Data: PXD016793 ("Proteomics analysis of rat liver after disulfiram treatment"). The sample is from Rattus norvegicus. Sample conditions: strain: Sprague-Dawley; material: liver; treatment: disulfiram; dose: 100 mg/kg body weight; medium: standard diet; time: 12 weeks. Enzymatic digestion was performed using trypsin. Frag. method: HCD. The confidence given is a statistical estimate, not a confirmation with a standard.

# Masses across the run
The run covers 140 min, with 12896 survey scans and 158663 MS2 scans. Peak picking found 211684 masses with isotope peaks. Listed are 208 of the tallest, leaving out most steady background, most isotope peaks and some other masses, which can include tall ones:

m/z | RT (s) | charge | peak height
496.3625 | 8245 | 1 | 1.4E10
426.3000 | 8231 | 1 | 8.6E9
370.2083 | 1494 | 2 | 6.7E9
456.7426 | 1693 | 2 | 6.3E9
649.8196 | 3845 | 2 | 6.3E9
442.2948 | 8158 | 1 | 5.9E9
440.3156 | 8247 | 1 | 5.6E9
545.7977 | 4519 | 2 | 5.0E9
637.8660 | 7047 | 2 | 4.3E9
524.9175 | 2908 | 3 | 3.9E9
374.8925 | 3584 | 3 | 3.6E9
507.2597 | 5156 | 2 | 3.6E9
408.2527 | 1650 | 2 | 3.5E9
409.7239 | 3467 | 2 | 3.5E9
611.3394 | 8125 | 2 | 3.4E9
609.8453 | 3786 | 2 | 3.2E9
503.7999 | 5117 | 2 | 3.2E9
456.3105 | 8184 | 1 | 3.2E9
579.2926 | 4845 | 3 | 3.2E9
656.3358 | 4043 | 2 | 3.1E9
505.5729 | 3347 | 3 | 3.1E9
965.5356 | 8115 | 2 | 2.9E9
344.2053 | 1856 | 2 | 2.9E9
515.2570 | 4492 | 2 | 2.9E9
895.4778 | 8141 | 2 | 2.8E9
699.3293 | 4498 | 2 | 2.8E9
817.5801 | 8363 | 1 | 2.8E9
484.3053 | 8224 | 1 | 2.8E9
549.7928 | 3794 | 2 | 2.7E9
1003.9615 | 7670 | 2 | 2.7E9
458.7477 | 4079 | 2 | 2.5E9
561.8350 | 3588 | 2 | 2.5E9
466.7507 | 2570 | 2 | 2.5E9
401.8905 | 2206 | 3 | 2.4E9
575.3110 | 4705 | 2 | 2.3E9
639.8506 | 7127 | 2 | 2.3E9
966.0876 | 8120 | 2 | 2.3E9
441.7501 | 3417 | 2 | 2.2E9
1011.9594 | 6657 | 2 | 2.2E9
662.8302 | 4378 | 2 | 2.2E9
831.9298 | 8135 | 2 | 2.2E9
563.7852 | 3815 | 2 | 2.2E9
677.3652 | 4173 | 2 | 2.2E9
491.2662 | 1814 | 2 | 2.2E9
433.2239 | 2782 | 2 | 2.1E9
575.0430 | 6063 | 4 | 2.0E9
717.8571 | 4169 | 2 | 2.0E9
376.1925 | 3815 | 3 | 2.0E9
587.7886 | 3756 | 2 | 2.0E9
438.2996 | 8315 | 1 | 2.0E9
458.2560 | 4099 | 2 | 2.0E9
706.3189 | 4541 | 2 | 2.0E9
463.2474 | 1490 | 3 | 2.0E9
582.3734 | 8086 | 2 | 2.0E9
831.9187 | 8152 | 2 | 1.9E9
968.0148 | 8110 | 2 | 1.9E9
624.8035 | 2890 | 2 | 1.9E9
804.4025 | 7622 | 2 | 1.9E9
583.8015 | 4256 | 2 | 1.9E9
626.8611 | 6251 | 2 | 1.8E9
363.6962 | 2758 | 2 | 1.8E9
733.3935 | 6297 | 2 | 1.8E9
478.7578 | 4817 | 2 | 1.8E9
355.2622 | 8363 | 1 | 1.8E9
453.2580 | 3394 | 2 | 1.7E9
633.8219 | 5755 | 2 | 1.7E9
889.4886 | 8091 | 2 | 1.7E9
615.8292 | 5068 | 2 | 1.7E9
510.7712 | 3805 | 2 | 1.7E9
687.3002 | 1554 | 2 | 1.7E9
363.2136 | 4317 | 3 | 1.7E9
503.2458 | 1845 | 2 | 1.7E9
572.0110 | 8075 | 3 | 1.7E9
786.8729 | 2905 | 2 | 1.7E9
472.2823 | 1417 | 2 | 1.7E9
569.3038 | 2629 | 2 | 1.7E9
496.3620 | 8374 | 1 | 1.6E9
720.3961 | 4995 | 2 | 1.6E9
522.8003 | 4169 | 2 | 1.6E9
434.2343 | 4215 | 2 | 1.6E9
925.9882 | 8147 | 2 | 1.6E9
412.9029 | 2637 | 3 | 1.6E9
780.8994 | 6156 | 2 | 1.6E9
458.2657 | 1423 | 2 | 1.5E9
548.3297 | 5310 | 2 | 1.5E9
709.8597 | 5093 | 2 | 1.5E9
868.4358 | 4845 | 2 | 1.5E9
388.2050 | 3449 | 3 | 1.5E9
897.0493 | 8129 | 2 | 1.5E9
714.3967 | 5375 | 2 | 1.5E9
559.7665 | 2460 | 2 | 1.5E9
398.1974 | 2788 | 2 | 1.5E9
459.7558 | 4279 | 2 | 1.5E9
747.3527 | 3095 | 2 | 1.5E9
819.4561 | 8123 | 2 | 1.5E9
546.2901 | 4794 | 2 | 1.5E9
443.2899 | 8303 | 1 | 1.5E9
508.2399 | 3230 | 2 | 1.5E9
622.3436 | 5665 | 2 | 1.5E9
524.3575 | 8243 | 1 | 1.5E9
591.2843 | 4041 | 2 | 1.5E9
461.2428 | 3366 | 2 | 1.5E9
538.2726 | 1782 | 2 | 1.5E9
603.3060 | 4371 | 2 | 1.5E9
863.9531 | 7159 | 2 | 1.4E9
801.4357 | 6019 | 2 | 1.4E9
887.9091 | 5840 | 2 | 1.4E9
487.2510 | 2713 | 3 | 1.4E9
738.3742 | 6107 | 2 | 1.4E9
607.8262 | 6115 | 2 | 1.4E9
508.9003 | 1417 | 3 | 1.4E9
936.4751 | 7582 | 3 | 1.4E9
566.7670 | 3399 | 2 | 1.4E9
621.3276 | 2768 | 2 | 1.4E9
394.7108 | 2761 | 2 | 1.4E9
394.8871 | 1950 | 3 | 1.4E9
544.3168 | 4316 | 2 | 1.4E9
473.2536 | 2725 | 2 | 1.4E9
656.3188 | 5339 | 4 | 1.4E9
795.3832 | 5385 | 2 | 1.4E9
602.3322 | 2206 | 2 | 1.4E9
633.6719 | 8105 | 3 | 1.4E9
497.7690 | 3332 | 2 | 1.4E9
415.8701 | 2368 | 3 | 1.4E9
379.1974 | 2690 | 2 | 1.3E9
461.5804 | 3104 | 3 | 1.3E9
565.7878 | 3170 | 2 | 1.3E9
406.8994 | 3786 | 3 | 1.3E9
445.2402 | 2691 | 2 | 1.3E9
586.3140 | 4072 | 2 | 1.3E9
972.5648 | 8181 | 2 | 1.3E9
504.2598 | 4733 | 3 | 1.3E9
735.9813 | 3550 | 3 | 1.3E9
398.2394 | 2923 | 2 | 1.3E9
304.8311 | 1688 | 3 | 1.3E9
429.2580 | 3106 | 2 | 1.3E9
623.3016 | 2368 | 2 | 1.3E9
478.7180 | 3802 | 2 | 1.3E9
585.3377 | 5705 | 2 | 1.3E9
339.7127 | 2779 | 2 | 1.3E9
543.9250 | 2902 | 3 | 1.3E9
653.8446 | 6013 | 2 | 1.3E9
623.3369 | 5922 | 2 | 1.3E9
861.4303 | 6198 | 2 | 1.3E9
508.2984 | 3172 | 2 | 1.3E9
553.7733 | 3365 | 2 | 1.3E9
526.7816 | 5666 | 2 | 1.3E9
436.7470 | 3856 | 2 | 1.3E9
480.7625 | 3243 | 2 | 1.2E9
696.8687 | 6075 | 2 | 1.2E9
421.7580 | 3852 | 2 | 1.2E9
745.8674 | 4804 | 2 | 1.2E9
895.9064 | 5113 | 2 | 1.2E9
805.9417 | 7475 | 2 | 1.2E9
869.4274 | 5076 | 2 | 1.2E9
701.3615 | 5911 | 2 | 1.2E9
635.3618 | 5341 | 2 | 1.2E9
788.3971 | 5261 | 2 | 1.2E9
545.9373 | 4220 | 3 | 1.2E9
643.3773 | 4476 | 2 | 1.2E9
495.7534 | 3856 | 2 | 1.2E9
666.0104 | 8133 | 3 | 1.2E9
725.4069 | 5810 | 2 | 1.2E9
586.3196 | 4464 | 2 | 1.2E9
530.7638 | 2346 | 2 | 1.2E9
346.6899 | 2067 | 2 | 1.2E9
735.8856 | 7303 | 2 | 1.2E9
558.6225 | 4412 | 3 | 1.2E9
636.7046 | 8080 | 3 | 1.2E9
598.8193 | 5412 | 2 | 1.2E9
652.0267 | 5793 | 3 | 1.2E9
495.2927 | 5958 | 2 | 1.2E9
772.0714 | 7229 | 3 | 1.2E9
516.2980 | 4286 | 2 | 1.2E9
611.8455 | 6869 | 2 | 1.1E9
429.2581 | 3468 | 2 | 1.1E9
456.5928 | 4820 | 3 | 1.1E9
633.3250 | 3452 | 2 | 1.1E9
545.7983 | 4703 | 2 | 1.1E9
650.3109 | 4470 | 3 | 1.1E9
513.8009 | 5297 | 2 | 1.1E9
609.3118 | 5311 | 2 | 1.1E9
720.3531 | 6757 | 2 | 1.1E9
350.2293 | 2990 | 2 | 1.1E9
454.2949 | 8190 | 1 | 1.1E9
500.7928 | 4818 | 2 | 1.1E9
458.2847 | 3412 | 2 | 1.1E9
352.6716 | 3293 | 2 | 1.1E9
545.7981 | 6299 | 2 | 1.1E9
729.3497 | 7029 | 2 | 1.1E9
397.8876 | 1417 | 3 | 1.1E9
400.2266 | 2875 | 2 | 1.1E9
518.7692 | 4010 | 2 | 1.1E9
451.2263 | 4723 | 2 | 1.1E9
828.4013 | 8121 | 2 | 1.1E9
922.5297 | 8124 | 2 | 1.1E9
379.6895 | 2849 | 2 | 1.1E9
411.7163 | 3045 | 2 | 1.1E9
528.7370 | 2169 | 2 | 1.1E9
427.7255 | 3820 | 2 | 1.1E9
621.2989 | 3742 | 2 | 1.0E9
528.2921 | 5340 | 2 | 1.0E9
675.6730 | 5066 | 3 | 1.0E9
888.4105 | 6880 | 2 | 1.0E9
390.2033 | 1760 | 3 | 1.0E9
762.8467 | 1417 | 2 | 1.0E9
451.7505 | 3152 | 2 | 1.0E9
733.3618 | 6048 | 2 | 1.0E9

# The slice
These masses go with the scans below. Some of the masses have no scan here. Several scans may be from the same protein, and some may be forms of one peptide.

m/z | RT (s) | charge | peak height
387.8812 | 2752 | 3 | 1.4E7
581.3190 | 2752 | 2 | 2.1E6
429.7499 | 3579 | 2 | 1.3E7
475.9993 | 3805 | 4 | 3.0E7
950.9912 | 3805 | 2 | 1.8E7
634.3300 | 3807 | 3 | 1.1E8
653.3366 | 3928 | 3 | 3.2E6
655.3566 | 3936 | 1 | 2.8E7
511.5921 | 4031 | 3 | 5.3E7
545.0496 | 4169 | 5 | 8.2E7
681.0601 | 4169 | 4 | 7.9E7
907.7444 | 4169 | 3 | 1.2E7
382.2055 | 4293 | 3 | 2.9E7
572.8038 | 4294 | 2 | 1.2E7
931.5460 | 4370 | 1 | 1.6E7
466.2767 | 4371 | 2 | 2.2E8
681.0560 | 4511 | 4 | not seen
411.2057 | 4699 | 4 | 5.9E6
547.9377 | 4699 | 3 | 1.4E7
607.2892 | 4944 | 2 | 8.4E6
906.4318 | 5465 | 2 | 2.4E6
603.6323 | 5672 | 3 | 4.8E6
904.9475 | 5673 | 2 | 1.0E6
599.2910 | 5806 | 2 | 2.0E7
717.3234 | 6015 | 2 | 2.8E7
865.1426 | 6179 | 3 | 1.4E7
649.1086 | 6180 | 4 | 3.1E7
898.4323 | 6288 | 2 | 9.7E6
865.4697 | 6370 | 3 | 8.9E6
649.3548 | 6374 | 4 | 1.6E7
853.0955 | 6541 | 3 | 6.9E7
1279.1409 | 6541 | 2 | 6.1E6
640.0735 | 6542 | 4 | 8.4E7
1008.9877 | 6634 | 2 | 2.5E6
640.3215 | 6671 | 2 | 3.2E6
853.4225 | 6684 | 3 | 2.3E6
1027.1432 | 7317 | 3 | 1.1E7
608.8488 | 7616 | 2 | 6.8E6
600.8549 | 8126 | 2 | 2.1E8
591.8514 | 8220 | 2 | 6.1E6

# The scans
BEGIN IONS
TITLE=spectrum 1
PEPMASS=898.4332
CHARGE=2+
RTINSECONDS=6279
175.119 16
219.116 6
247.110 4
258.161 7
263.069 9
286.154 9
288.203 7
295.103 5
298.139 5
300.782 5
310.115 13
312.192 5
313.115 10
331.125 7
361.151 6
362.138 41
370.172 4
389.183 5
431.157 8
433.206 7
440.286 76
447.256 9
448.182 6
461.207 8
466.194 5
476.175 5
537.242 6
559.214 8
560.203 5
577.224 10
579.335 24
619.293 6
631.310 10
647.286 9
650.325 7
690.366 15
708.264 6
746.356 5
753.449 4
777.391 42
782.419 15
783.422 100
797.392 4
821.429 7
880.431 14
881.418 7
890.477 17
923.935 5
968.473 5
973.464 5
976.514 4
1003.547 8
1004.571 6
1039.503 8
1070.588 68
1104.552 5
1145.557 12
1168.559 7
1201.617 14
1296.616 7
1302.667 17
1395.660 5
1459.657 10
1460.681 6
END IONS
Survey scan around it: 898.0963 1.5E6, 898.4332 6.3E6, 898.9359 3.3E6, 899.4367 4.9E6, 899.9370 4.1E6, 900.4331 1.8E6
Leading candidate: ESNYTMPGYALEPPVK (highly likely)
Peak assignments:
b3-H2O+ 313.115
b3+ 331.125
int(PGYA) 389.183
y4+ 440.286
int(SNYT) 466.194
b4-H2O+ 476.175
b5-H2O+ 577.224
int(PGYALE) 631.310
b6-H2O+ 708.264
y7+ 753.449
y10+ 1070.588
y11+ 1201.617
y12+ 1302.667

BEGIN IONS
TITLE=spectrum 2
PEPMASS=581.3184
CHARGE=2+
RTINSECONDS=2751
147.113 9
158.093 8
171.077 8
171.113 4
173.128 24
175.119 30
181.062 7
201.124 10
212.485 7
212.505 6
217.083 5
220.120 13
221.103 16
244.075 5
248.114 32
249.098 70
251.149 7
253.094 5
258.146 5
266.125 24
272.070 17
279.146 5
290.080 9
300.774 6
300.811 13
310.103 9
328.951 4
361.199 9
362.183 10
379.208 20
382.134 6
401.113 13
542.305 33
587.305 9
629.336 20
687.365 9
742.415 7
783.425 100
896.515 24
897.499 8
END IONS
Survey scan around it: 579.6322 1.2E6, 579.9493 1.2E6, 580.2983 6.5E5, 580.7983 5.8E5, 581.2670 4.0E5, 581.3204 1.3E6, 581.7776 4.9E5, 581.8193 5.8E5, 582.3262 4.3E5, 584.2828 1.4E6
Leading candidate: QHLPVFQHR (highly likely)
Peak assignments:
y1-NH3+ 158.093
y1+ 175.119
b2-H2O+ 248.114
b2-NH3+ 249.098
int(HL) 251.149
b2+ 266.125
b3-H2O+ 361.199
b3-NH3+ 362.183
b3+ 379.208
y4+ 587.305
y6+ 783.425
y7+ 896.515

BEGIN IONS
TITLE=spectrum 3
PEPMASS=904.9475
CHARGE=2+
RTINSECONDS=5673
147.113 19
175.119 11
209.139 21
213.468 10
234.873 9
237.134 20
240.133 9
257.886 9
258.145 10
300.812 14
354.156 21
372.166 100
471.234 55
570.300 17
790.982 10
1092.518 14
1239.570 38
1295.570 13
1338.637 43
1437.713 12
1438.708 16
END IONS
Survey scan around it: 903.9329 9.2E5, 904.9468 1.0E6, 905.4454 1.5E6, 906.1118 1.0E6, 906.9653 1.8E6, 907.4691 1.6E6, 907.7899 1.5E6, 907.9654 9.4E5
Leading candidate: SFHVVFDDSSNQSVLK (highly likely)
Peak assignments:
y1+ 147.113
int(HV-CO) 209.139
int(HV) 237.134
b3-H2O+ 354.156
b3+ 372.166
b4+ 471.234
b5+ 570.300
y10+ 1092.518
y11+ 1239.570
y12+ 1338.637
y13+ 1437.713
y13+ isotope 1438.708

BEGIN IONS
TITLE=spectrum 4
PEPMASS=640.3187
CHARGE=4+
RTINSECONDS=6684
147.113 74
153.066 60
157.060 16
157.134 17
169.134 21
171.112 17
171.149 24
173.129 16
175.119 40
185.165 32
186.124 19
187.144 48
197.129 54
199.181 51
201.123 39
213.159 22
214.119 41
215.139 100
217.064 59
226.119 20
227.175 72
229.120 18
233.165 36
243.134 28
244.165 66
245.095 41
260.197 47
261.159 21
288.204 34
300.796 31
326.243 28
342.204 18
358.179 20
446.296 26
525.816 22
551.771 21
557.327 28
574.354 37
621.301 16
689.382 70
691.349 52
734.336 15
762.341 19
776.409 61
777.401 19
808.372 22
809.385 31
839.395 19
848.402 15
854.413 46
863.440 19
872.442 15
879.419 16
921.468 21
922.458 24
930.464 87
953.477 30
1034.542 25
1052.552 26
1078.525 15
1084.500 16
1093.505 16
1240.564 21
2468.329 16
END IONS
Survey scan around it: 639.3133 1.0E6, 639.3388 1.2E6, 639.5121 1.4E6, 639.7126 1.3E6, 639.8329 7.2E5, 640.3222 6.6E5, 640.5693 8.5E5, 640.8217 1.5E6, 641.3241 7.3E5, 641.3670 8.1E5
Leading candidate: EIVNVGHSFHVVFDDSSN(deam)QSVLK (highly likely)
Peak assignments:
y1+ 147.113
a2+ 215.139
b2+ 243.134
y2+ 260.197
b3+ 342.204
y4+ 446.296
b10-H2O++ 551.771
y5-NH3+ 557.327
y5+ 574.354
y6+ 689.382
y7+ 776.409
b15-H2O++ 839.395
b15++ 848.402
y8+ 863.440
y10+ 1093.505
y11+ 1240.564

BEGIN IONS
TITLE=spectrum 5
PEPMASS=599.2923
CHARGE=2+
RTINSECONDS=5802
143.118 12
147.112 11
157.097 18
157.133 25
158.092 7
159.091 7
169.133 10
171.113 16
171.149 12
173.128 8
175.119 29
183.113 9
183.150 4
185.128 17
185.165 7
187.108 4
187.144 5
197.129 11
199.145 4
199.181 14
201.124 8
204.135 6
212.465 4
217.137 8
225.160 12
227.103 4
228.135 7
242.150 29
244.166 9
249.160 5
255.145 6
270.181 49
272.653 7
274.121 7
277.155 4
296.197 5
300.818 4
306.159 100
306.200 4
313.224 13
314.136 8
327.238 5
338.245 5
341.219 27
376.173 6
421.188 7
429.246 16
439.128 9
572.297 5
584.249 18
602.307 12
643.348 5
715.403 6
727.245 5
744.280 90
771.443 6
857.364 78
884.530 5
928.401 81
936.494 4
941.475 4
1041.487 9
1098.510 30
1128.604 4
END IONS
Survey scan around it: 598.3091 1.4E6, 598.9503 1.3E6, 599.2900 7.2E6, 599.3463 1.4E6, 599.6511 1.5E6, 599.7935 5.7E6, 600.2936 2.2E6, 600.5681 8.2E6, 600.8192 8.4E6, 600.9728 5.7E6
Leading candidate: VGLAIC(cam)YDMR (almost certain)
Peak assignments:
int(GL-CO) 143.118
b2+ 157.097
int(LA-CO) 157.133
y1-NH3+ 158.092
int(GL) 171.113
y1+ 175.119
int(LA) 185.128
int(GLA) 242.150
b3+ 270.181
int(IC(cam)) 274.121
y2+ 306.159
a4+ 313.224
b4+ 341.219
y3+ 421.188
int(C(cam)YD) 439.128
y4+ 584.249
y5+ 744.280
y6+ 857.364
y7+ 928.401
y8+ 1041.487
y9+ 1098.510

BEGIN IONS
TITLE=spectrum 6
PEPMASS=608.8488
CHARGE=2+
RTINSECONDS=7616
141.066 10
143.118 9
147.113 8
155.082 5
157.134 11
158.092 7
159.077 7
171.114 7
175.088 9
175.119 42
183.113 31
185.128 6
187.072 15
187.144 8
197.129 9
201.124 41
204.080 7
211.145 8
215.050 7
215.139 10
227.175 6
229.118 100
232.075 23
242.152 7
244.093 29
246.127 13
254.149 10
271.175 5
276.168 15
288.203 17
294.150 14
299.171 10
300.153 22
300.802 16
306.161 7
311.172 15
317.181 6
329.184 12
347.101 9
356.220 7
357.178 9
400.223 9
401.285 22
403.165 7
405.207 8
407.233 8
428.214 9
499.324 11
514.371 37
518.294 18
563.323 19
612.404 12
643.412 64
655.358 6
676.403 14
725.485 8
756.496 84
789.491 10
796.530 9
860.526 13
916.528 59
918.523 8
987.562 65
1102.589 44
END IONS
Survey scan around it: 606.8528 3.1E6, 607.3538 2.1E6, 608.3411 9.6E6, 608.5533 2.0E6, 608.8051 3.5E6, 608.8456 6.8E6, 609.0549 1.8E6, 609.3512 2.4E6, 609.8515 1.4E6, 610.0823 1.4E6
Leading candidate: ADGLAIIGVLM(ox)K (highly likely)
Peak assignments:
y1+ 147.113
a2+ 159.077
b2+ 187.072
b3+ 244.093
y2+ 294.150
a4+ 329.184
b4+ 357.178
y3+ 407.233
b5+ 428.214
y5-CH4SO+ 499.324
y5+ 563.323
y6-CH4SO+ 612.404
y6+ 676.403
y7+ 789.491
y8-CH4SO+ 796.530
y8+ 860.526
Another precursor seems to contribute: LDAC(cam)LELLIR (2+), giving y1+ 175.119, b2+ 229.118, y2+ 288.203, b3+ 300.153, y3+ 401.285, y4+ 514.371, y5+ 643.412, y6+ 756.496, y7+ 916.528, y8+ 987.562, y9+ 1102.589

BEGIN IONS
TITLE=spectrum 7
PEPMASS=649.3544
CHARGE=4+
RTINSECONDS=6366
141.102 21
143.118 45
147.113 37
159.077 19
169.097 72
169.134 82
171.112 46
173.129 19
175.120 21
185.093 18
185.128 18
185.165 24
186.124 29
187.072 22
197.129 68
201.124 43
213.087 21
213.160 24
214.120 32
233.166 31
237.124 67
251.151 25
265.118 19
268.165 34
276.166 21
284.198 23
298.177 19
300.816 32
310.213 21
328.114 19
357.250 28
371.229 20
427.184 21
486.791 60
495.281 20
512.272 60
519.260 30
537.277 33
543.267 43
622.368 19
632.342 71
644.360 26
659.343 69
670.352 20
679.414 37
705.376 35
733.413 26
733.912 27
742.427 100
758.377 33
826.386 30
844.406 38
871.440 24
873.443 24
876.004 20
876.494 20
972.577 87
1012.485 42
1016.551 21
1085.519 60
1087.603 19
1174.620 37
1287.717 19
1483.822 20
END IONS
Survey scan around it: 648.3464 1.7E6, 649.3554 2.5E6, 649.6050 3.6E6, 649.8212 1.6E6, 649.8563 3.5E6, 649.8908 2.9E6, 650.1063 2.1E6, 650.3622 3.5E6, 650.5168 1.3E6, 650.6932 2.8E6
Leading candidate: GLLSSAEGEPAVPVLSN(deam)HRPPQPLK (almost certain)
Peak assignments:
a2+ 143.118
y1+ 147.113
b2+ 171.112
int(PAV) 268.165
b3+ 284.198
int(PVL) 310.213
y3+ 357.250
b4+ 371.229
y8++ 486.791
y13+++ 495.281
int(PVLSN(deam)) 512.272
y11++ 644.360
y6+ 679.414
y13-H2O++ 733.413
y13-NH3++ 733.912
y13++ 742.427
b9-H2O+ 826.386
b9+ 844.406
b18-H2O++ 871.440
y16++ 876.004
y8+ 972.577
b11+ 1012.485
y9+ 1087.603
y10+ 1174.620
y11+ 1287.717
y13+ 1483.822

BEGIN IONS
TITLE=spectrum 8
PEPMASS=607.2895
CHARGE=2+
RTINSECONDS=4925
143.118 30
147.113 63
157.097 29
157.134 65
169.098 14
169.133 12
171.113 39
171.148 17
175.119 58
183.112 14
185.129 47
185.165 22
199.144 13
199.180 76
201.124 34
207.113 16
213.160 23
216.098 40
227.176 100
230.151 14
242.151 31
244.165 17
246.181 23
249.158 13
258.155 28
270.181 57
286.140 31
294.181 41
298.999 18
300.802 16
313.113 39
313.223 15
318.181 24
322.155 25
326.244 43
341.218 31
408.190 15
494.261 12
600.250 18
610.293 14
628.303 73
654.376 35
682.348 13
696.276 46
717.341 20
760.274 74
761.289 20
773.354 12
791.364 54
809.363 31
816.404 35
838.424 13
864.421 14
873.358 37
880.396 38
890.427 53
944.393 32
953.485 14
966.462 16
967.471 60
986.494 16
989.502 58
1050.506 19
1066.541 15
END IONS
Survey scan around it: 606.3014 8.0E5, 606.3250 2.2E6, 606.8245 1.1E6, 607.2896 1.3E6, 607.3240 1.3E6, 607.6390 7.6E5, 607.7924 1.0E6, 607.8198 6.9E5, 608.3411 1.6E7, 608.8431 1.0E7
Against scan 5, this peptide measures about 15.99 Da heavier. Recurring here: that scan's b2+, b3+, b4+ and y1+. Shifted by that mass: that scan's y2+ to 322.155, y5+ to 760.274, y6+ to 873.358, y7+ to 944.393.
Leading candidate: VGLAIC(cam)YDM(ox)R (almost certain)
Peak assignments:
b2+ 157.097
y1+ 175.119
y2-CH4SO+ 258.155
b3+ 270.181
a4+ 313.223
y2+ 322.155
b4+ 341.218
y5-CH4SO+ 696.276
y5+ 760.274
y6-CH4SO+ 809.363
y6+ 873.358
y7-CH4SO+ 880.396
y7+ 944.393
y9-CH4SO+ 1050.506

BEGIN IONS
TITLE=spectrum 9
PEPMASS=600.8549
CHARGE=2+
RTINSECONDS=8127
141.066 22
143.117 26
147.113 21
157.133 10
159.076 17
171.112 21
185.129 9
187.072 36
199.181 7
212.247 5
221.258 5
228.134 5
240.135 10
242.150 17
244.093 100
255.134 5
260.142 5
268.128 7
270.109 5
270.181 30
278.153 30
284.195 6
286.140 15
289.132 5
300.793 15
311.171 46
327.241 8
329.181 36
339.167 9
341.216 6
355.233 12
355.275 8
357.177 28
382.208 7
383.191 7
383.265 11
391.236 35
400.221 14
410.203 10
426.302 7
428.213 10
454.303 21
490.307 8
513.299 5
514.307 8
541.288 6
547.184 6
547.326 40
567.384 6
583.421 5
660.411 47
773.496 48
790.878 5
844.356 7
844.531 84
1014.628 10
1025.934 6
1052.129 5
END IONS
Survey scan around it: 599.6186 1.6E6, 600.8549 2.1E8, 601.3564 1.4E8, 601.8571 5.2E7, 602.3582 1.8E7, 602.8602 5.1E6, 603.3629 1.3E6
Against scan 6, the neutral mass is about 15.99 Da lighter. Recurring here: scan 6's b2+, b3+, b4+, b5+ and y1+. Shifted by that mass: that scan's y3+ to 391.236, y5+ to 547.326, y6+ to 660.411, y7+ to 773.496, y8+ to 844.531.
Leading candidate: ADGLAIIGVLMK (almost certain)
Peak assignments:
int(GL-CO) 143.117
y1+ 147.113
int(LA-CO) 157.133
a2+ 159.076
int(GL) 171.112
int(LA) 185.129
b2+ 187.072
int(GLA) 242.150
b3+ 244.093
y2-H2O+ 260.142
int(IGV) 270.181
y2+ 278.153
int(IIG) 284.195
int(DGL) 286.140
a4+ 329.181
b4-H2O+ 339.167
int(GLAI) 355.233
b4+ 357.177
int(IIGV) 383.265
y3+ 391.236
a5+ 400.221
b5-H2O+ 410.203
b5+ 428.213
y4+ 490.307
y5+ 547.326
y6+ 660.411
y7+ 773.496
y8+ 844.531
y10+ 1014.628

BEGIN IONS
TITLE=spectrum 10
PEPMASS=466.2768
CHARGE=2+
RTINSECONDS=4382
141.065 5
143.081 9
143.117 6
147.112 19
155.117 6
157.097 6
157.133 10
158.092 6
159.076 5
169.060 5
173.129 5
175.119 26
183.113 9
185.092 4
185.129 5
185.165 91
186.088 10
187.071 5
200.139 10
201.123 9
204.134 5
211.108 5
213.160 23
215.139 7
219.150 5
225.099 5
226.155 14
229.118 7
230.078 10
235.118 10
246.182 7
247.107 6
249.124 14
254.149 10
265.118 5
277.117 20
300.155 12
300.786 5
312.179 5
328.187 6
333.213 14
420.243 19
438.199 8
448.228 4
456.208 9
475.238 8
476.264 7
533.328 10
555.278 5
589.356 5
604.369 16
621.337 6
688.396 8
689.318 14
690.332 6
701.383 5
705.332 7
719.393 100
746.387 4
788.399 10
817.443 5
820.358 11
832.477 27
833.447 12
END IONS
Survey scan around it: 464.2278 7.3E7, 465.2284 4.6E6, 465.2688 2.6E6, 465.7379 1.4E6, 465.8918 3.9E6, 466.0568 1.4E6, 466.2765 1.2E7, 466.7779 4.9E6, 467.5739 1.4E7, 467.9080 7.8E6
Leading candidate: VLDALSSVK (almost certain)
Peak assignments:
y1+ 147.112
int(AL-CO) 157.133
int(DA-CO) 159.076
int(LS-CO) 173.129
int(LS-H2O) 183.113
int(AL) 185.129
a2+ 185.165
int(DA) 187.071
int(LS) 201.123
b2+ 213.160
int(LD) 229.118
y2+ 246.182
int(LDA) 300.155
b3+ 328.187
y3+ 333.213
y4+ 420.243
y5+ 533.328
y6+ 604.369
y7-H2O+ 701.383
y7+ 719.393
y8+ 832.477

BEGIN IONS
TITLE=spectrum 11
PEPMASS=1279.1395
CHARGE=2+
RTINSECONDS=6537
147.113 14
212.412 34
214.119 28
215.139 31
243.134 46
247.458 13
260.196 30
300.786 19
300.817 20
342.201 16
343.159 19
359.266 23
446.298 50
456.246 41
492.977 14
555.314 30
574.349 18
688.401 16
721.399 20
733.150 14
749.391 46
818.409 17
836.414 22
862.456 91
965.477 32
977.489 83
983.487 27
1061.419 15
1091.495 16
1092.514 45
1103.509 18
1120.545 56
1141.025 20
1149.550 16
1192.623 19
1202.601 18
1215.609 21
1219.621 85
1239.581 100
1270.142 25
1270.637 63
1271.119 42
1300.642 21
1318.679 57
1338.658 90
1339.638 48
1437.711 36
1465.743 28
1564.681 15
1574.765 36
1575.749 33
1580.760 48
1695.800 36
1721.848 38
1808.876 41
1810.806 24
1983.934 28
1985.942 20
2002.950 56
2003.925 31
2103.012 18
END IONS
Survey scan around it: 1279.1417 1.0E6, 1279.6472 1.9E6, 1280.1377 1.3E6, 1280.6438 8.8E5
Against scan 4, the neutral mass is about 0.98 Da lighter. Recurring here: that scan's b2+, b3+, y1+, y2+, y4+ and y5+. Shifted by that mass: scan 4's y6+ to 688.401, y8+ to 862.456, y10+ to 1092.514, y11+ to 1239.581.
Leading candidate: EIVNVGHSFHVVFDDSSNQSVLK (highly likely)
Peak assignments:
y1+ 147.113
int(VN) 214.119
a2+ 215.139
b2+ 243.134
y2+ 260.196
b3+ 342.201
y3+ 359.266
y4+ 446.298
b4+ 456.246
b5+ 555.314
y5+ 574.349
y6+ 688.401
a7+ 721.399
b7+ 749.391
b8-H2O+ 818.409
b8+ 836.414
y8+ 862.456
b9-H2O+ 965.477
y9+ 977.489
b9+ 983.487
b20-NH3++ 1091.495
y10+ 1092.514
b10-NH3+ 1103.509
b10+ 1120.545
b21-NH3++ 1141.025
b21++ 1149.550
b11-NH3+ 1202.601
b11+ 1219.621
y11+ 1239.581
precursor-H2O++ 1270.142
precursor-NH3++ 1270.637
b12+ 1318.679
y12+ 1338.658
y13+ 1437.711
b13+ 1465.743
y14+ 1574.765
b14+ 1580.760
b15+ 1695.800
y15+ 1721.848
y16+ 1808.876
b18+ 1983.934
y18-NH3+ 1985.942
y18+ 2002.950

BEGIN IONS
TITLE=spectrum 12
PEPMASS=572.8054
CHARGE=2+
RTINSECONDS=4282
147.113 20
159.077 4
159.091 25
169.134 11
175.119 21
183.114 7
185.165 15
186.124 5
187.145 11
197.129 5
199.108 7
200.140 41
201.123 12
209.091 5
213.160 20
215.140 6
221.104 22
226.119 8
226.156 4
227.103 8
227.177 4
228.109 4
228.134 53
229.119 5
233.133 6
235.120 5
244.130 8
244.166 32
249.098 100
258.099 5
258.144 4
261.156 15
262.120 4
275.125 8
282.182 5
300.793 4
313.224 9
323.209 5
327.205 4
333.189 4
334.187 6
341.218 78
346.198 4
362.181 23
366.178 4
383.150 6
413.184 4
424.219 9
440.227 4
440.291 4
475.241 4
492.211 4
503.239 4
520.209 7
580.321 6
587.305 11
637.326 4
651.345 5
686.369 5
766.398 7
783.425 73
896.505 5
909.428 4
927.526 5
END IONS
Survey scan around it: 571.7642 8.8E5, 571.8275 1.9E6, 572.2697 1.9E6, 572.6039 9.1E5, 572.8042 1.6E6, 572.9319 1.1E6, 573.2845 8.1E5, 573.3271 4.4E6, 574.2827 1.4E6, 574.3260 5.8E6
Relative to scan 2, this peptide measures about 17.03 Da lighter. The peaks in common include scan 2's y1+, y4+, y6+ and y7+. Shifted by that mass: that scan's b2+ to 249.098, b3+ to 362.181.
Leading candidate: (pyro)-QHLPVFQHR (almost certain)
Peak assignments:
y1+ 175.119
a2+ 221.104
b2+ 249.098
a3+ 334.187
b3+ 362.181
y4+ 587.305
y5+ 686.369
y6-NH3+ 766.398
y6+ 783.425
y7+ 896.505
Another precursor seems to contribute: MNHHPEWFNVYNK (3+), giving y1+ 147.113, y2+ 261.156, b3+ 383.150, y3+ 424.219, b4+ 520.209, y5+ 637.326

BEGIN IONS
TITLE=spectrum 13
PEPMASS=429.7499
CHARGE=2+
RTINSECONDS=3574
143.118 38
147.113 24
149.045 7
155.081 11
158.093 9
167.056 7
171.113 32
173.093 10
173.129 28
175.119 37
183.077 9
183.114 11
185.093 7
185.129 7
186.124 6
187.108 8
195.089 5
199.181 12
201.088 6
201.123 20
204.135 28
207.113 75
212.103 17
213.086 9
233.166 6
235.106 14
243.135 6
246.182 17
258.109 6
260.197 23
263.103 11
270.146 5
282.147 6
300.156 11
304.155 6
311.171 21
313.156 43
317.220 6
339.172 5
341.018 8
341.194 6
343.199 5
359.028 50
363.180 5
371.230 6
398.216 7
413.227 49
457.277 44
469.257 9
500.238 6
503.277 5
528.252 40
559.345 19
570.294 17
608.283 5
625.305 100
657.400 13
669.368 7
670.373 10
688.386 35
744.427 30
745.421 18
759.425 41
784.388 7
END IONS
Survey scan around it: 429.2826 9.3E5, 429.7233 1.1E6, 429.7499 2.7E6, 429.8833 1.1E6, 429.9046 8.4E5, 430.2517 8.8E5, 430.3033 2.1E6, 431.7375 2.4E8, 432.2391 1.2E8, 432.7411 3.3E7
Leading candidate: VAEGLELK (almost certain)
Peak assignments:
a2+ 143.118
y1+ 147.113
b2+ 171.113
int(AEG) 258.109
y2+ 260.197
b3-H2O+ 282.147
b3+ 300.156
y3-H2O+ 371.230
y5+ 559.345
y6-H2O+ 670.373
y6+ 688.386
y7+ 759.425

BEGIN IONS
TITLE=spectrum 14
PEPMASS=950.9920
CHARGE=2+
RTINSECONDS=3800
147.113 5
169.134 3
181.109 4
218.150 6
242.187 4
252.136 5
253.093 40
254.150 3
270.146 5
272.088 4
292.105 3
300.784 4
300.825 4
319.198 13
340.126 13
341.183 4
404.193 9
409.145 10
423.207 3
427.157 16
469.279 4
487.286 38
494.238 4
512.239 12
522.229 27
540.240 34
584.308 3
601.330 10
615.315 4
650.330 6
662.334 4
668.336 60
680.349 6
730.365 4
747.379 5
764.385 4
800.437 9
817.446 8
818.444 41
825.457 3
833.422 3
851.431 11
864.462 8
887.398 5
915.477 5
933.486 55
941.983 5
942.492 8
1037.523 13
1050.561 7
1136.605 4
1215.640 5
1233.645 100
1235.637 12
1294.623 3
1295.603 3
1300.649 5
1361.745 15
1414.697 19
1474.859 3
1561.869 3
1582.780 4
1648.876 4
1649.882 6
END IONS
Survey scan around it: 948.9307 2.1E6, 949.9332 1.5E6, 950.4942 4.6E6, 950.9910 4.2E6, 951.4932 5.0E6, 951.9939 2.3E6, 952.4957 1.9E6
Leading candidate: HDSSLKPVSVSYNPATAK (almost certain)
Peak assignments:
y1+ 147.113
y2+ 218.150
int(LK) 242.187
int(PAT-H2O) 252.136
b2+ 253.093
int(PAT) 270.146
y3+ 319.198
b3+ 340.126
int(PATA) 341.183
b4-H2O+ 409.145
b4+ 427.157
y5-H2O+ 469.279
y5+ 487.286
b5-H2O+ 522.229
b5+ 540.240
y6-NH3+ 584.308
y6+ 601.330
b6-H2O+ 650.330
b6+ 668.336
b7-H2O+ 747.379
y7+ 764.385
y8-H2O+ 833.422
y8+ 851.431
b8+ 864.462
b9-H2O+ 933.486
precursor-H2O++ 941.983
precursor-NH3++ 942.492
y10+ 1037.523
b10+ 1050.561
y11+ 1136.605
y12-H2O+ 1215.640
y12+ 1233.645
b12+ 1300.649
y13+ 1361.745
b13+ 1414.697
y15+ 1561.869
b15+ 1582.780
y16+ 1648.876
y16+ isotope 1649.882

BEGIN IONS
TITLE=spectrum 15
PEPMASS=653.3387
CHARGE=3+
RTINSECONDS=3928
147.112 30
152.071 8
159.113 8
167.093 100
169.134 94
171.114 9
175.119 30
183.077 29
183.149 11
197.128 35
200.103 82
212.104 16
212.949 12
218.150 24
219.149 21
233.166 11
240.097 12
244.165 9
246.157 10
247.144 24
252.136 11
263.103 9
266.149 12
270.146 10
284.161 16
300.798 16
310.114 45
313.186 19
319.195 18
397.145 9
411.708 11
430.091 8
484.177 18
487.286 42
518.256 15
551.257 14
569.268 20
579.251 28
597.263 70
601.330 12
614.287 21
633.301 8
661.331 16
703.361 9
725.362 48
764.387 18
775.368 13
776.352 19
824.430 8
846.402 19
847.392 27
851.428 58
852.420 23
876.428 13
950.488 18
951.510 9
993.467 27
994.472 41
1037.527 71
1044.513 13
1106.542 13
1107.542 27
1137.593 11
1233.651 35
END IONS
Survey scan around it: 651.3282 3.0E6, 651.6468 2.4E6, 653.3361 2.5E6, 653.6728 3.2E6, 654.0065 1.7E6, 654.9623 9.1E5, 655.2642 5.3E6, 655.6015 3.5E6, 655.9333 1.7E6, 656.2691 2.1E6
Leading candidate: H(cam)DSSLKPVSVSYNPATAK (about even); else (cam)-HDSSLKPVSVSYNPATAK (less likely)
Peak assignments under the best match:
y1+ 147.112
a1+ 167.093
int(PV-CO) 169.134
int(PV) 197.128
int(NP) 212.104
y2+ 218.150
int(PAT-H2O) 252.136
int(PVS-H2O) 266.149
int(PAT) 270.146
int(PVS) 284.161
b2+ 310.114
y3+ 319.195
b3+ 397.145
b7++ 411.708
b4+ 484.177
y5+ 487.286
a5+ 569.268
b5-H2O+ 579.251
b5+ 597.263
y6+ 601.330
b6+ 725.362
y7+ 764.387
y8+ 851.428
y9+ 950.488
y10+ 1037.527
y12+ 1233.651

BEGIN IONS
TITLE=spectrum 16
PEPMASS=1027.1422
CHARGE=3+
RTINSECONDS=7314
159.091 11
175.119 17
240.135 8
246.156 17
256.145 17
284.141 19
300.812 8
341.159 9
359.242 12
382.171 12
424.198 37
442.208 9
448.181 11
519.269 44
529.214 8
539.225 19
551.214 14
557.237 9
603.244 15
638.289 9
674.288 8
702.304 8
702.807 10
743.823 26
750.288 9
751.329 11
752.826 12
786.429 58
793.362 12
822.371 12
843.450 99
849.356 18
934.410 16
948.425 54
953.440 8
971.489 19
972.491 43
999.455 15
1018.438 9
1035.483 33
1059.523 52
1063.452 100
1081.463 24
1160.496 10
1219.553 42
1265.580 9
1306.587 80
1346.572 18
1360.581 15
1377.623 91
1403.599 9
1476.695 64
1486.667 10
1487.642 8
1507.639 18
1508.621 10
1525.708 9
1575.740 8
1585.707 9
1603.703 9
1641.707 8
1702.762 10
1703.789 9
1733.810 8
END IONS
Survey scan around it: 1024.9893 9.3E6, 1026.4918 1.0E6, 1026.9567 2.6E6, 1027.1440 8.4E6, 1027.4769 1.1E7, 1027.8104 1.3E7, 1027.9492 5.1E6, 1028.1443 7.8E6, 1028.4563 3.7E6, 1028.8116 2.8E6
Leading candidate: ASYGHSM(ox)VVDPWGTVVASC(cam)SEGPGLC(cam)LAR (almost certain)
Peak assignments:
imm. W 159.091
y1+ 175.119
y2+ 246.156
int(PW-CO) 256.145
int(PW) 284.141
int(PWG) 341.159
y3+ 359.242
int(PWGT) 442.208
y4+ 519.269
b6+ 603.244
b13++ 702.304
b13++ isotope 702.807
b14-H2O++ 743.823
b7+ 750.288
b14++ 752.826
y7+ 786.429
b15-H2O++ 793.362
y8+ 843.450
b8+ 849.356
b9+ 948.425
y9+ 972.491
b10-CH4SO+ 999.455
y10+ 1059.523
b10+ 1063.452
b11+ 1160.496
y11+ 1219.553
y12+ 1306.587
b12+ 1346.572
y13-NH3+ 1360.581
y13+ 1377.623
b13+ 1403.599
y14+ 1476.695
y15+ 1575.740
b15-H2O+ 1585.707
b15+ 1603.703
b16+ 1702.762
y17+ 1733.810

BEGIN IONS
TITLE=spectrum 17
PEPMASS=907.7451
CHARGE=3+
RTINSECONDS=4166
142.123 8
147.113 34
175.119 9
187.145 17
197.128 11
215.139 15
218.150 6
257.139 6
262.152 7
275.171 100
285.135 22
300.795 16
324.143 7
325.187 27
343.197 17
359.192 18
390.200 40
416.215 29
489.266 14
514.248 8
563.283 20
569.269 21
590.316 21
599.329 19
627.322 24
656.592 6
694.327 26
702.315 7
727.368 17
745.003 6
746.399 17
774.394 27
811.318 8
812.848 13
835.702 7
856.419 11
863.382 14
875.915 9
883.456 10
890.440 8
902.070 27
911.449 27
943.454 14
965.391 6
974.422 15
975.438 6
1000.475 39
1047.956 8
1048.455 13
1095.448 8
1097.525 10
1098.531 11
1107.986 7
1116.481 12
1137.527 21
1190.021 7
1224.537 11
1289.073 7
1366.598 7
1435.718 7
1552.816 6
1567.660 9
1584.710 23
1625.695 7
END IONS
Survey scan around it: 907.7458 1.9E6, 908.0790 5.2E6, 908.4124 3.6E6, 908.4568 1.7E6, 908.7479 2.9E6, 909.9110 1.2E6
Leading candidate: LTQFHFHWGNSNDHGSEHTVDGAK (almost certain)
Peak assignments:
y1+ 147.113
a2+ 187.145
b2-H2O+ 197.128
b2+ 215.139
y2+ 218.150
int(FH-CO) 257.139
y3+ 275.171
int(FH) 285.135
int(HW) 324.143
b3-H2O+ 325.187
b3+ 343.197
y4+ 390.200
y5+ 489.266
y11++ 569.269
y6+ 590.316
a5+ 599.329
b5+ 627.322
y7+ 727.368
a6+ 746.399
b6+ 774.394
y16++ 812.848
y8+ 856.419
a7+ 883.456
precursor-NH3+++ 902.070
b7+ 911.449
y9+ 943.454
y18++ 974.422
y10+ 1000.475
y19++ 1047.956
y19++ isotope 1048.455
b8+ 1097.525
b8+ isotope 1098.531
b19-H2O++ 1107.986
y20++ 1116.481
y11+ 1137.527
y21++ 1190.021
y13+ 1366.598
y15+ 1567.660
b13+ 1584.710

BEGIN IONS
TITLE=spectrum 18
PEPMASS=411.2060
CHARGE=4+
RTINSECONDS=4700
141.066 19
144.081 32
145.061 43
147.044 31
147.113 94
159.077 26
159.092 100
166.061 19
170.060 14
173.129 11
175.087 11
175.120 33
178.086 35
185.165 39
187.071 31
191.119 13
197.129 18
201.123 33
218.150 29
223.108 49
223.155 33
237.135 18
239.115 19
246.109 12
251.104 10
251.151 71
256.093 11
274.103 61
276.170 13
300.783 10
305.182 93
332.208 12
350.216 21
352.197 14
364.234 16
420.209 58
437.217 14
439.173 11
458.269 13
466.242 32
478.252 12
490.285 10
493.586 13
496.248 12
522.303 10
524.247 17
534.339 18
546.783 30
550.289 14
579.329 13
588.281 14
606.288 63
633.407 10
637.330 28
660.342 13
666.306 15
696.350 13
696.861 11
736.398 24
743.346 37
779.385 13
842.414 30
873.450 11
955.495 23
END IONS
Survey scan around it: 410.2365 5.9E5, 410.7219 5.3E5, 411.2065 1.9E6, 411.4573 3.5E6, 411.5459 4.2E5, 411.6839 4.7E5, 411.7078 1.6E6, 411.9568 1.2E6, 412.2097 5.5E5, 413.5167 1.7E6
Leading candidate: YSGELHLVHWN(deam)SAK (almost certain)
Peak assignments:
int(SA-H2O) 141.066
int(SG) 145.061
y1+ 147.113
int(SA) 159.077
imm. W 159.092
int(GE) 187.071
y2-NH3+ 201.123
y2+ 218.150
a2+ 223.108
int(LH-CO) 223.155
int(VH) 237.135
b2+ 251.104
int(LH) 251.151
int(SGE-H2O) 256.093
int(SGE) 274.103
y3+ 305.182
int(HLV) 350.216
int(LHL) 364.234
y4+ 420.209
int(GELH) 437.217
int(HWN(deam)) 439.173
y8++ 478.252
y13+++ 493.586
y9++ 546.783
y5-H2O+ 588.281
y5+ 606.288
y12++ 696.350
y6+ 743.346
y7+ 842.414
y8+ 955.495

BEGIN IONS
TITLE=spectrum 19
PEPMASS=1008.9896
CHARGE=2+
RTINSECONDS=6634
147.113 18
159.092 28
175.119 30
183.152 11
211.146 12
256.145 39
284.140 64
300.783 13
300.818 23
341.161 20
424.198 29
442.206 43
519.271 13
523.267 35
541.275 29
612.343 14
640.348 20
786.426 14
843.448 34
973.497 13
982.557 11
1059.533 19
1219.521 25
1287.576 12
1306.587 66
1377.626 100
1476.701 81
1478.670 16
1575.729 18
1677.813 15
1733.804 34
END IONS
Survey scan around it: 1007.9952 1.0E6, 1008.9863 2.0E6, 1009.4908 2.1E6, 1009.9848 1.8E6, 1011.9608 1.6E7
Compared with scan 16, this peptide measures about 1062.44 Da lighter. Shared peaks include scan 16's y4+, y7+, y8+, y10+, y12+, y13+, y14+ and y17+. Shifted by that mass: scan 16's b12+ to 284.140 (b2+ here), b13+ to 341.161 (b3+ here), b15+ to 541.275 (b5+ here).
Leading candidate: PWGTVVASC(cam)SEGPGLC(cam)LAR (almost certain)
Peak assignments:
imm. W 159.092
y1+ 175.119
a2+ 256.145
b2+ 284.140
b3+ 341.161
b4-H2O+ 424.198
b4+ 442.206
y4+ 519.271
b5-H2O+ 523.267
b5+ 541.275
b6+ 640.348
y7+ 786.426
y8+ 843.448
y10+ 1059.533
y12+ 1306.587
y13+ 1377.626
y14+ 1476.701
y17+ 1733.804

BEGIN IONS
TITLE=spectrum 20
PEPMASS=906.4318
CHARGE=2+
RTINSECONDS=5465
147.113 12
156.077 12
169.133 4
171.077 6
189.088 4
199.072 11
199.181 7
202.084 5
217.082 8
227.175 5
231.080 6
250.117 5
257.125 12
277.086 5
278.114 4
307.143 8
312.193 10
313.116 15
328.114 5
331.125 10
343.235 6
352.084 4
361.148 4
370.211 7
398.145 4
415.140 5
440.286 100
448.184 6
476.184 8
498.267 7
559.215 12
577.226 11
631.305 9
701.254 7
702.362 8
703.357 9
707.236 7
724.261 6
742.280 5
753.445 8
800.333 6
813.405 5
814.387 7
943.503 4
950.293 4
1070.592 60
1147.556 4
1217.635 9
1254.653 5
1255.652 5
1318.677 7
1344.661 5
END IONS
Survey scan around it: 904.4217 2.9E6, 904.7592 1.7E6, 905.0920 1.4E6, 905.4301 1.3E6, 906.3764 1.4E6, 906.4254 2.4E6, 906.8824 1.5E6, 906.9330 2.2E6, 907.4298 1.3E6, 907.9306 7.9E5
Relative to scan 1, this peptide measures about 16.00 Da heavier. Recurring here: that scan's b3+, y4+, y7+ and y10+. Shifted by that mass: scan 1's y11+ to 1217.635, y12+ to 1318.677.
Leading candidate: ESNYTM(ox)PGYALEPPVK (almost certain)
Peak assignments:
y1+ 147.113
a2+ 189.088
b2-H2O+ 199.072
int(SN) 202.084
b2+ 217.082
int(NY-CO) 250.117
int(NY) 278.114
b3-H2O+ 313.116
b3+ 331.125
y3+ 343.235
y4+ 440.286
b4-H2O+ 476.184
b5-H2O+ 577.226
b6-H2O+ 724.261
b6+ 742.280
y7+ 753.445
y10+ 1070.592
y11+ 1217.635
y12+ 1318.677

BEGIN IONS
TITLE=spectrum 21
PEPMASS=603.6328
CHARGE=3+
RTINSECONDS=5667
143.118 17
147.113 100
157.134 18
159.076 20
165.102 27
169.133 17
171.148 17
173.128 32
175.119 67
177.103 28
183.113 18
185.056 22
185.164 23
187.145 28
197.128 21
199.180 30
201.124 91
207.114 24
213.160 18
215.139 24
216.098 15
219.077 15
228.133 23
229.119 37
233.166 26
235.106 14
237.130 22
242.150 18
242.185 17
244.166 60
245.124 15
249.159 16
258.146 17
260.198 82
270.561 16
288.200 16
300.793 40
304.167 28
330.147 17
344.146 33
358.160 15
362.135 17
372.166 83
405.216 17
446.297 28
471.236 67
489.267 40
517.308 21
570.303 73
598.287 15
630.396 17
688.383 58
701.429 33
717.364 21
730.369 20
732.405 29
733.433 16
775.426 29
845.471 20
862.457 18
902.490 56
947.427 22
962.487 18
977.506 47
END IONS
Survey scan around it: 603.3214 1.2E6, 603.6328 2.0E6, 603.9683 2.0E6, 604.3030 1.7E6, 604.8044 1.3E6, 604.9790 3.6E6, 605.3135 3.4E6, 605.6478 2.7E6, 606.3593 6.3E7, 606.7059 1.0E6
Same neutral mass as scan 3, at another charge and at about the same time. The peaks in common include that scan's b3+, b4+, b5+ and y1+.
Leading candidate: SFHVVFDDSSNQSVLK (almost certain)
Peak assignments:
y1+ 147.113
a2+ 207.114
y4-NH3++ 215.139
b2+ 235.106
y2-H2O+ 242.185
y2+ 260.198
b3+ 372.166
y4+ 446.297
b4+ 471.236
b5+ 570.303
b6+ 717.364
y7+ 775.426
y8+ 862.457
b8+ 947.427
y9+ 977.506

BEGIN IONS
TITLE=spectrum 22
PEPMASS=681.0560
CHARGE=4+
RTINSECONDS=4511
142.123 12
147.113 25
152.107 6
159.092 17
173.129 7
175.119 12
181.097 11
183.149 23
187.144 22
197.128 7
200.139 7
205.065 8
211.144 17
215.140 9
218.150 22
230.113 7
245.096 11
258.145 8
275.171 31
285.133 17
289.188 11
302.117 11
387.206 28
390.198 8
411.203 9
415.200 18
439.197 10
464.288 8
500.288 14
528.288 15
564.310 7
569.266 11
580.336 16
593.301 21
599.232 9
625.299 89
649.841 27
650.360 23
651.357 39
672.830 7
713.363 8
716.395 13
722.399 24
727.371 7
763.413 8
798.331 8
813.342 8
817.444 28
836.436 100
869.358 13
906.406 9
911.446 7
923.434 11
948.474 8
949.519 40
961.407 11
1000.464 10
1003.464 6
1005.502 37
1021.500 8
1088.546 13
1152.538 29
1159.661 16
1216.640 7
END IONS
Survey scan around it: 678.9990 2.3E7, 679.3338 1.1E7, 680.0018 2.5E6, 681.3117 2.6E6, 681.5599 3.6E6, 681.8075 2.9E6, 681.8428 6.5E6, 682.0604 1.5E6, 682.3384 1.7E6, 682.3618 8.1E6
Same neutral mass as scan 17, in a different charge state, but 6 min later. Shared peaks include that scan's b7+, y1+, y2+, y3+, y4+, y7+, y10+ and y11++.
Leading candidate: LTQFHFHWGNSNDHGSEHTVDGAK (highly likely)
Peak assignments:
y1+ 147.113
imm. W 159.092
a2+ 187.144
b2-H2O+ 197.128
y2-H2O+ 200.139
b2+ 215.140
y2+ 218.150
y3-NH3+ 258.145
y3+ 275.171
y4+ 390.198
y11++ 569.266
y7+ 727.371
b7+ 911.446
y10+ 1000.464
Another precursor seems to contribute: LPM(ox)GMTAENLAAK (2+), giving b2+ 211.144, y3+ 289.188, b4+ 415.200, y7+ 716.395, y8+ 817.444, b9+ 961.407, y10+ 1005.502, y11+ 1152.538

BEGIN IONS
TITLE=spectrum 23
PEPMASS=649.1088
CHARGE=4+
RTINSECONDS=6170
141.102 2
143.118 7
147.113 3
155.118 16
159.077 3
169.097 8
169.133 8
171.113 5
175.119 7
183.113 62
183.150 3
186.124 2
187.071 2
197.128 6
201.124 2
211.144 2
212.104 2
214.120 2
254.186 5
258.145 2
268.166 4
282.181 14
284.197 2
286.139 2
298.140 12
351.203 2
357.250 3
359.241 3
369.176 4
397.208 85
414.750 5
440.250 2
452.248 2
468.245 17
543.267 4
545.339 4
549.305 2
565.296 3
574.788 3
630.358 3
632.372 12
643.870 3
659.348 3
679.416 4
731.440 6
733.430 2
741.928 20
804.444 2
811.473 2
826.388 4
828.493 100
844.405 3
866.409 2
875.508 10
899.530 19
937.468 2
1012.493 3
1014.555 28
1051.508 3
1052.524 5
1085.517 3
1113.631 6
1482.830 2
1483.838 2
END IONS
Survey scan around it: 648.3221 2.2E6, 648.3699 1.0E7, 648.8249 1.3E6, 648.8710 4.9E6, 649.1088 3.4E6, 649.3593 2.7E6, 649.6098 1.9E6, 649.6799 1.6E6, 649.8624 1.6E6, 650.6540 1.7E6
Relative to scan 7, this peptide measures about 0.98 Da lighter. Shared peaks include that scan's b2+, b3+, b9+, b11+, y1+, y3+ and y6+. Moved by the same mass, divided by the ion's charge: scan 7's y11++ to 643.870, y13++ to 741.928, y16++ to 875.508.
Leading candidate: GLLSSAEGEPAVPVLSNHRPPQPLK (highly likely)
Peak assignments:
a2+ 143.118
y1+ 147.113
b2+ 171.113
b3+ 284.197
y3+ 357.250
b5-H2O+ 440.250
y11++ 643.870
y6+ 679.416
y13++ 741.928
b9-H2O+ 826.388
b9+ 844.405
y16++ 875.508
b11+ 1012.493

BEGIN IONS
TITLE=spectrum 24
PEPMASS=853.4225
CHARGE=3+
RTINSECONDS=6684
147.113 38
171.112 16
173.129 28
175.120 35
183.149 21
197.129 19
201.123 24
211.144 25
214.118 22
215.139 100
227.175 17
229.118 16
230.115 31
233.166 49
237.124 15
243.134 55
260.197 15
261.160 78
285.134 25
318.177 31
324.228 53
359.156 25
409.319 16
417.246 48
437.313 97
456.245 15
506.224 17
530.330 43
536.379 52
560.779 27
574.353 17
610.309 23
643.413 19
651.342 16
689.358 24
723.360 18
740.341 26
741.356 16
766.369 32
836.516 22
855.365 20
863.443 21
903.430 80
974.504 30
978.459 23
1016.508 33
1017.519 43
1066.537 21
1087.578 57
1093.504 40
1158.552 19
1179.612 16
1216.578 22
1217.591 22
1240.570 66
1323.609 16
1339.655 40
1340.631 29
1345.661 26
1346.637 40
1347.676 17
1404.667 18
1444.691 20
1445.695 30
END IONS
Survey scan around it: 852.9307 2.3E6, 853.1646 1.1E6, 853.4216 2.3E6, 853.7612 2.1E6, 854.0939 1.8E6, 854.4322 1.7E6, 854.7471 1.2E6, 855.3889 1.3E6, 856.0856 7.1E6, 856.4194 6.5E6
The same neutral mass as scan 4, in a different charge state and at about the same time. Recurring here: that scan's b2+, y1+, y2+, y5+, y8+, y10+ and y11+.
Leading candidate: EIVNVGHSFHVVFDDSSN(deam)QSVLK (highly likely)
Peak assignments:
y1+ 147.113
a2+ 215.139
b2+ 243.134
y2+ 260.197
b4+ 456.245
b10++ 560.779
y5+ 574.353
b11++ 610.309
b12-NH3++ 651.342
y8+ 863.443
y9+ 978.459
y10+ 1093.504
y21++ 1158.552
y11+ 1240.570
y12+ 1339.655

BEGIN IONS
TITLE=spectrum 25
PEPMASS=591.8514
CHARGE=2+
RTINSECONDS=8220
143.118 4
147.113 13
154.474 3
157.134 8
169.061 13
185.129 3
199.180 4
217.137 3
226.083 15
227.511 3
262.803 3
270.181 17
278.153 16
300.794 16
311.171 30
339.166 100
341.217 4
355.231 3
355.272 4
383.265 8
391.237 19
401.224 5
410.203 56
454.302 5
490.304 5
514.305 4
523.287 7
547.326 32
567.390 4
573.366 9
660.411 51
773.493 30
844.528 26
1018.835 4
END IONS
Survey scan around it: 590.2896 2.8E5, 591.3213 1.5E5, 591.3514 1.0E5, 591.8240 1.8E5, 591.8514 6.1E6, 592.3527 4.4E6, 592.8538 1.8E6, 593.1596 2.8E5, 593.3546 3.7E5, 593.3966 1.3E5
Against scan 9, the neutral mass is about 18.01 Da lighter. Shared peaks include scan 9's y1+, y2+, y3+, y4+, y5+, y6+, y7+ and y8+. Moved by the same mass: that scan's b2+ to 169.061, b3+ to 226.083, b4+ to 339.166, b5+ to 410.203.
Leading candidate: AD(-h2o)GLAIIGVLMK (highly likely)
Peak assignments:
y1+ 147.113
int(LA-CO) 157.134
b2+ 169.061
int(LA) 185.129
b3+ 226.083
int(IGV) 270.181
y2+ 278.153
a4+ 311.171
b4+ 339.166
int(GLAI) 355.231
int(IIGV) 383.265
y3+ 391.237
int(GVLM) 401.224
b5+ 410.203
y4+ 490.304
b6+ 523.287
y5+ 547.326
y6+ 660.411
y7+ 773.493
y8+ 844.528

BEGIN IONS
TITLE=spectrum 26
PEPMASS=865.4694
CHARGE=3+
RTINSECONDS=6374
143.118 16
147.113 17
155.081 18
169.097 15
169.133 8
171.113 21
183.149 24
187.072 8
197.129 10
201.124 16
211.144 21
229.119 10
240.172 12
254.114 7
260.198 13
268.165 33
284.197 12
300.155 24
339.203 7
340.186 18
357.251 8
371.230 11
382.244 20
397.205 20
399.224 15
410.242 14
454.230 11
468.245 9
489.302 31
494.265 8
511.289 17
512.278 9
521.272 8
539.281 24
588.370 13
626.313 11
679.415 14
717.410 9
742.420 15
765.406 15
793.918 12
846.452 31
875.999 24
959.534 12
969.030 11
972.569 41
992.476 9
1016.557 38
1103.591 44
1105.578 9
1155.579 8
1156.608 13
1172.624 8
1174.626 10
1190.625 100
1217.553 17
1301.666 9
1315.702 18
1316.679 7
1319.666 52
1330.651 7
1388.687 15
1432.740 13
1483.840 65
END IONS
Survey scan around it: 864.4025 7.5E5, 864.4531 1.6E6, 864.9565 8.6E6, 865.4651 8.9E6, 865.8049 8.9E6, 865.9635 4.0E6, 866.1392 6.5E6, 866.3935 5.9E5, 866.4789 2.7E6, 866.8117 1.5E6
The same neutral mass as scan 7, in a different charge state and at about the same time. Recurring here: scan 7's y1+, y3+, y6+, y8+, y10+, y13+, y13++ and y16++.
Leading candidate: GLLSSAEGEPAVPVLSN(deam)HRPPQPLK (almost certain)
Peak assignments:
a2+ 143.118
y1+ 147.113
b2+ 171.113
y2+ 260.198
int(PAV) 268.165
b3+ 284.197
int(QPL) 339.203
y3+ 357.251
b4+ 371.230
int(EPAV) 397.205
b6-H2O+ 511.289
y6+ 679.415
y13++ 742.420
y16++ 875.999
y18++ 969.030
y8+ 972.569
y21-H2O++ 1103.591
y10-H2O+ 1156.608
y10+ 1174.626
b13-H2O+ 1190.625
y13+ 1483.840

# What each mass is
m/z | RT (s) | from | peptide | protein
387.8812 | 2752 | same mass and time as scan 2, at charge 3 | QHLPVFQHR | Nit1
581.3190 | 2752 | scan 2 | QHLPVFQHR | Nit1
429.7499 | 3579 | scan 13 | VAEGLELK | Tm7sf2
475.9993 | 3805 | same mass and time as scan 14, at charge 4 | HDSSLKPVSVSYNPATAK | Ca1
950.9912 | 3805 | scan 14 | HDSSLKPVSVSYNPATAK | Ca1
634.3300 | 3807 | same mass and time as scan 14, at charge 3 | HDSSLKPVSVSYNPATAK | Ca1
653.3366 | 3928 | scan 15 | H(cam)DSSLKPVSVSYNPATAK (only a guess) | Ca1, if the peptide is right
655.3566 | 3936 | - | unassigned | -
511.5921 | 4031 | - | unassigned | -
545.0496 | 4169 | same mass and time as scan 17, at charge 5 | LTQFHFHWGNSNDHGSEHTVDGAK | Ca1
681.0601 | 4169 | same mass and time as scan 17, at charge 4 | LTQFHFHWGNSNDHGSEHTVDGAK | Ca1
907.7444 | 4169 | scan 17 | LTQFHFHWGNSNDHGSEHTVDGAK | Ca1
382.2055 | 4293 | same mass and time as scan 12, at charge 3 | (pyro)-QHLPVFQHR | Nit1
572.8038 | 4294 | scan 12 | (pyro)-QHLPVFQHR | Nit1
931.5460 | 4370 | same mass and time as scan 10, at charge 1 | VLDALSSVK | Ca1
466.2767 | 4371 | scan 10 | VLDALSSVK | Ca1
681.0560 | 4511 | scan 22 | LTQFHFHWGNSNDHGSEHTVDGAK | Ca1
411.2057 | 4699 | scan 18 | YSGELHLVHWN(deam)SAK | Ca1
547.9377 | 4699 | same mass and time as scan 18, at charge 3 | YSGELHLVHWN(deam)SAK | Ca1
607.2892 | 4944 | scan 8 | VGLAIC(cam)YDM(ox)R | Nit1
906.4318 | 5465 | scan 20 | ESNYTM(ox)PGYALEPPVK | Nit1
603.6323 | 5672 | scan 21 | SFHVVFDDSSNQSVLK | Ca1
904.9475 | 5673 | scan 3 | SFHVVFDDSSNQSVLK | Ca1
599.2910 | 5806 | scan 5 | VGLAIC(cam)YDMR | Nit1
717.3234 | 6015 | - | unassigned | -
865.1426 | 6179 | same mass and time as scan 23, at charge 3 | GLLSSAEGEPAVPVLSNHRPPQPLK | Ca1
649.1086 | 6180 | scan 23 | GLLSSAEGEPAVPVLSNHRPPQPLK | Ca1
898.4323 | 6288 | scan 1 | ESNYTMPGYALEPPVK | Nit1
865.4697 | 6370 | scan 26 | GLLSSAEGEPAVPVLSN(deam)HRPPQPLK | Ca1
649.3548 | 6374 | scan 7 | GLLSSAEGEPAVPVLSN(deam)HRPPQPLK | Ca1
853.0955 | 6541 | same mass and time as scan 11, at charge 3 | EIVNVGHSFHVVFDDSSNQSVLK | Ca1
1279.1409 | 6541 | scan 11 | EIVNVGHSFHVVFDDSSNQSVLK | Ca1
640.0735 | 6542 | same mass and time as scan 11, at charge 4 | EIVNVGHSFHVVFDDSSNQSVLK | Ca1
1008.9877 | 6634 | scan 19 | PWGTVVASC(cam)SEGPGLC(cam)LAR | Nit1
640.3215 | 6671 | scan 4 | EIVNVGHSFHVVFDDSSN(deam)QSVLK | Ca1
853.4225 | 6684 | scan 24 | EIVNVGHSFHVVFDDSSN(deam)QSVLK | Ca1
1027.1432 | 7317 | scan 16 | ASYGHSM(ox)VVDPWGTVVASC(cam)SEGPGLC(cam)LAR | Nit1
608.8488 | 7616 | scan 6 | ADGLAIIGVLM(ox)K | Ca1
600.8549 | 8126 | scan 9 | ADGLAIIGVLMK | Ca1
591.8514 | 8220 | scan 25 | AD(-h2o)GLAIIGVLMK | Ca1

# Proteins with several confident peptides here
- Scans 1, 2, 5, 8, 12, 16, 19 and 20: 5 peptides of Deaminated glutathione amidase (Nit1, Q7TQ94). These scans cover residues 178-193, 199-208, 268-296 and 307-315 of its 327 residues.
- Scans 3, 4, 6, 7, 9, 10, 11, 14, 17, 18, 21, 22, 23, 24, 25 and 26: 8 peptides of Carbonic anhydrase 1 (Ca1, B0BNN3). These scans cover residues 41-81, 91-128, 139-150, 161-169 and 229-253 of its 261 residues. Scan 15 may belong here too.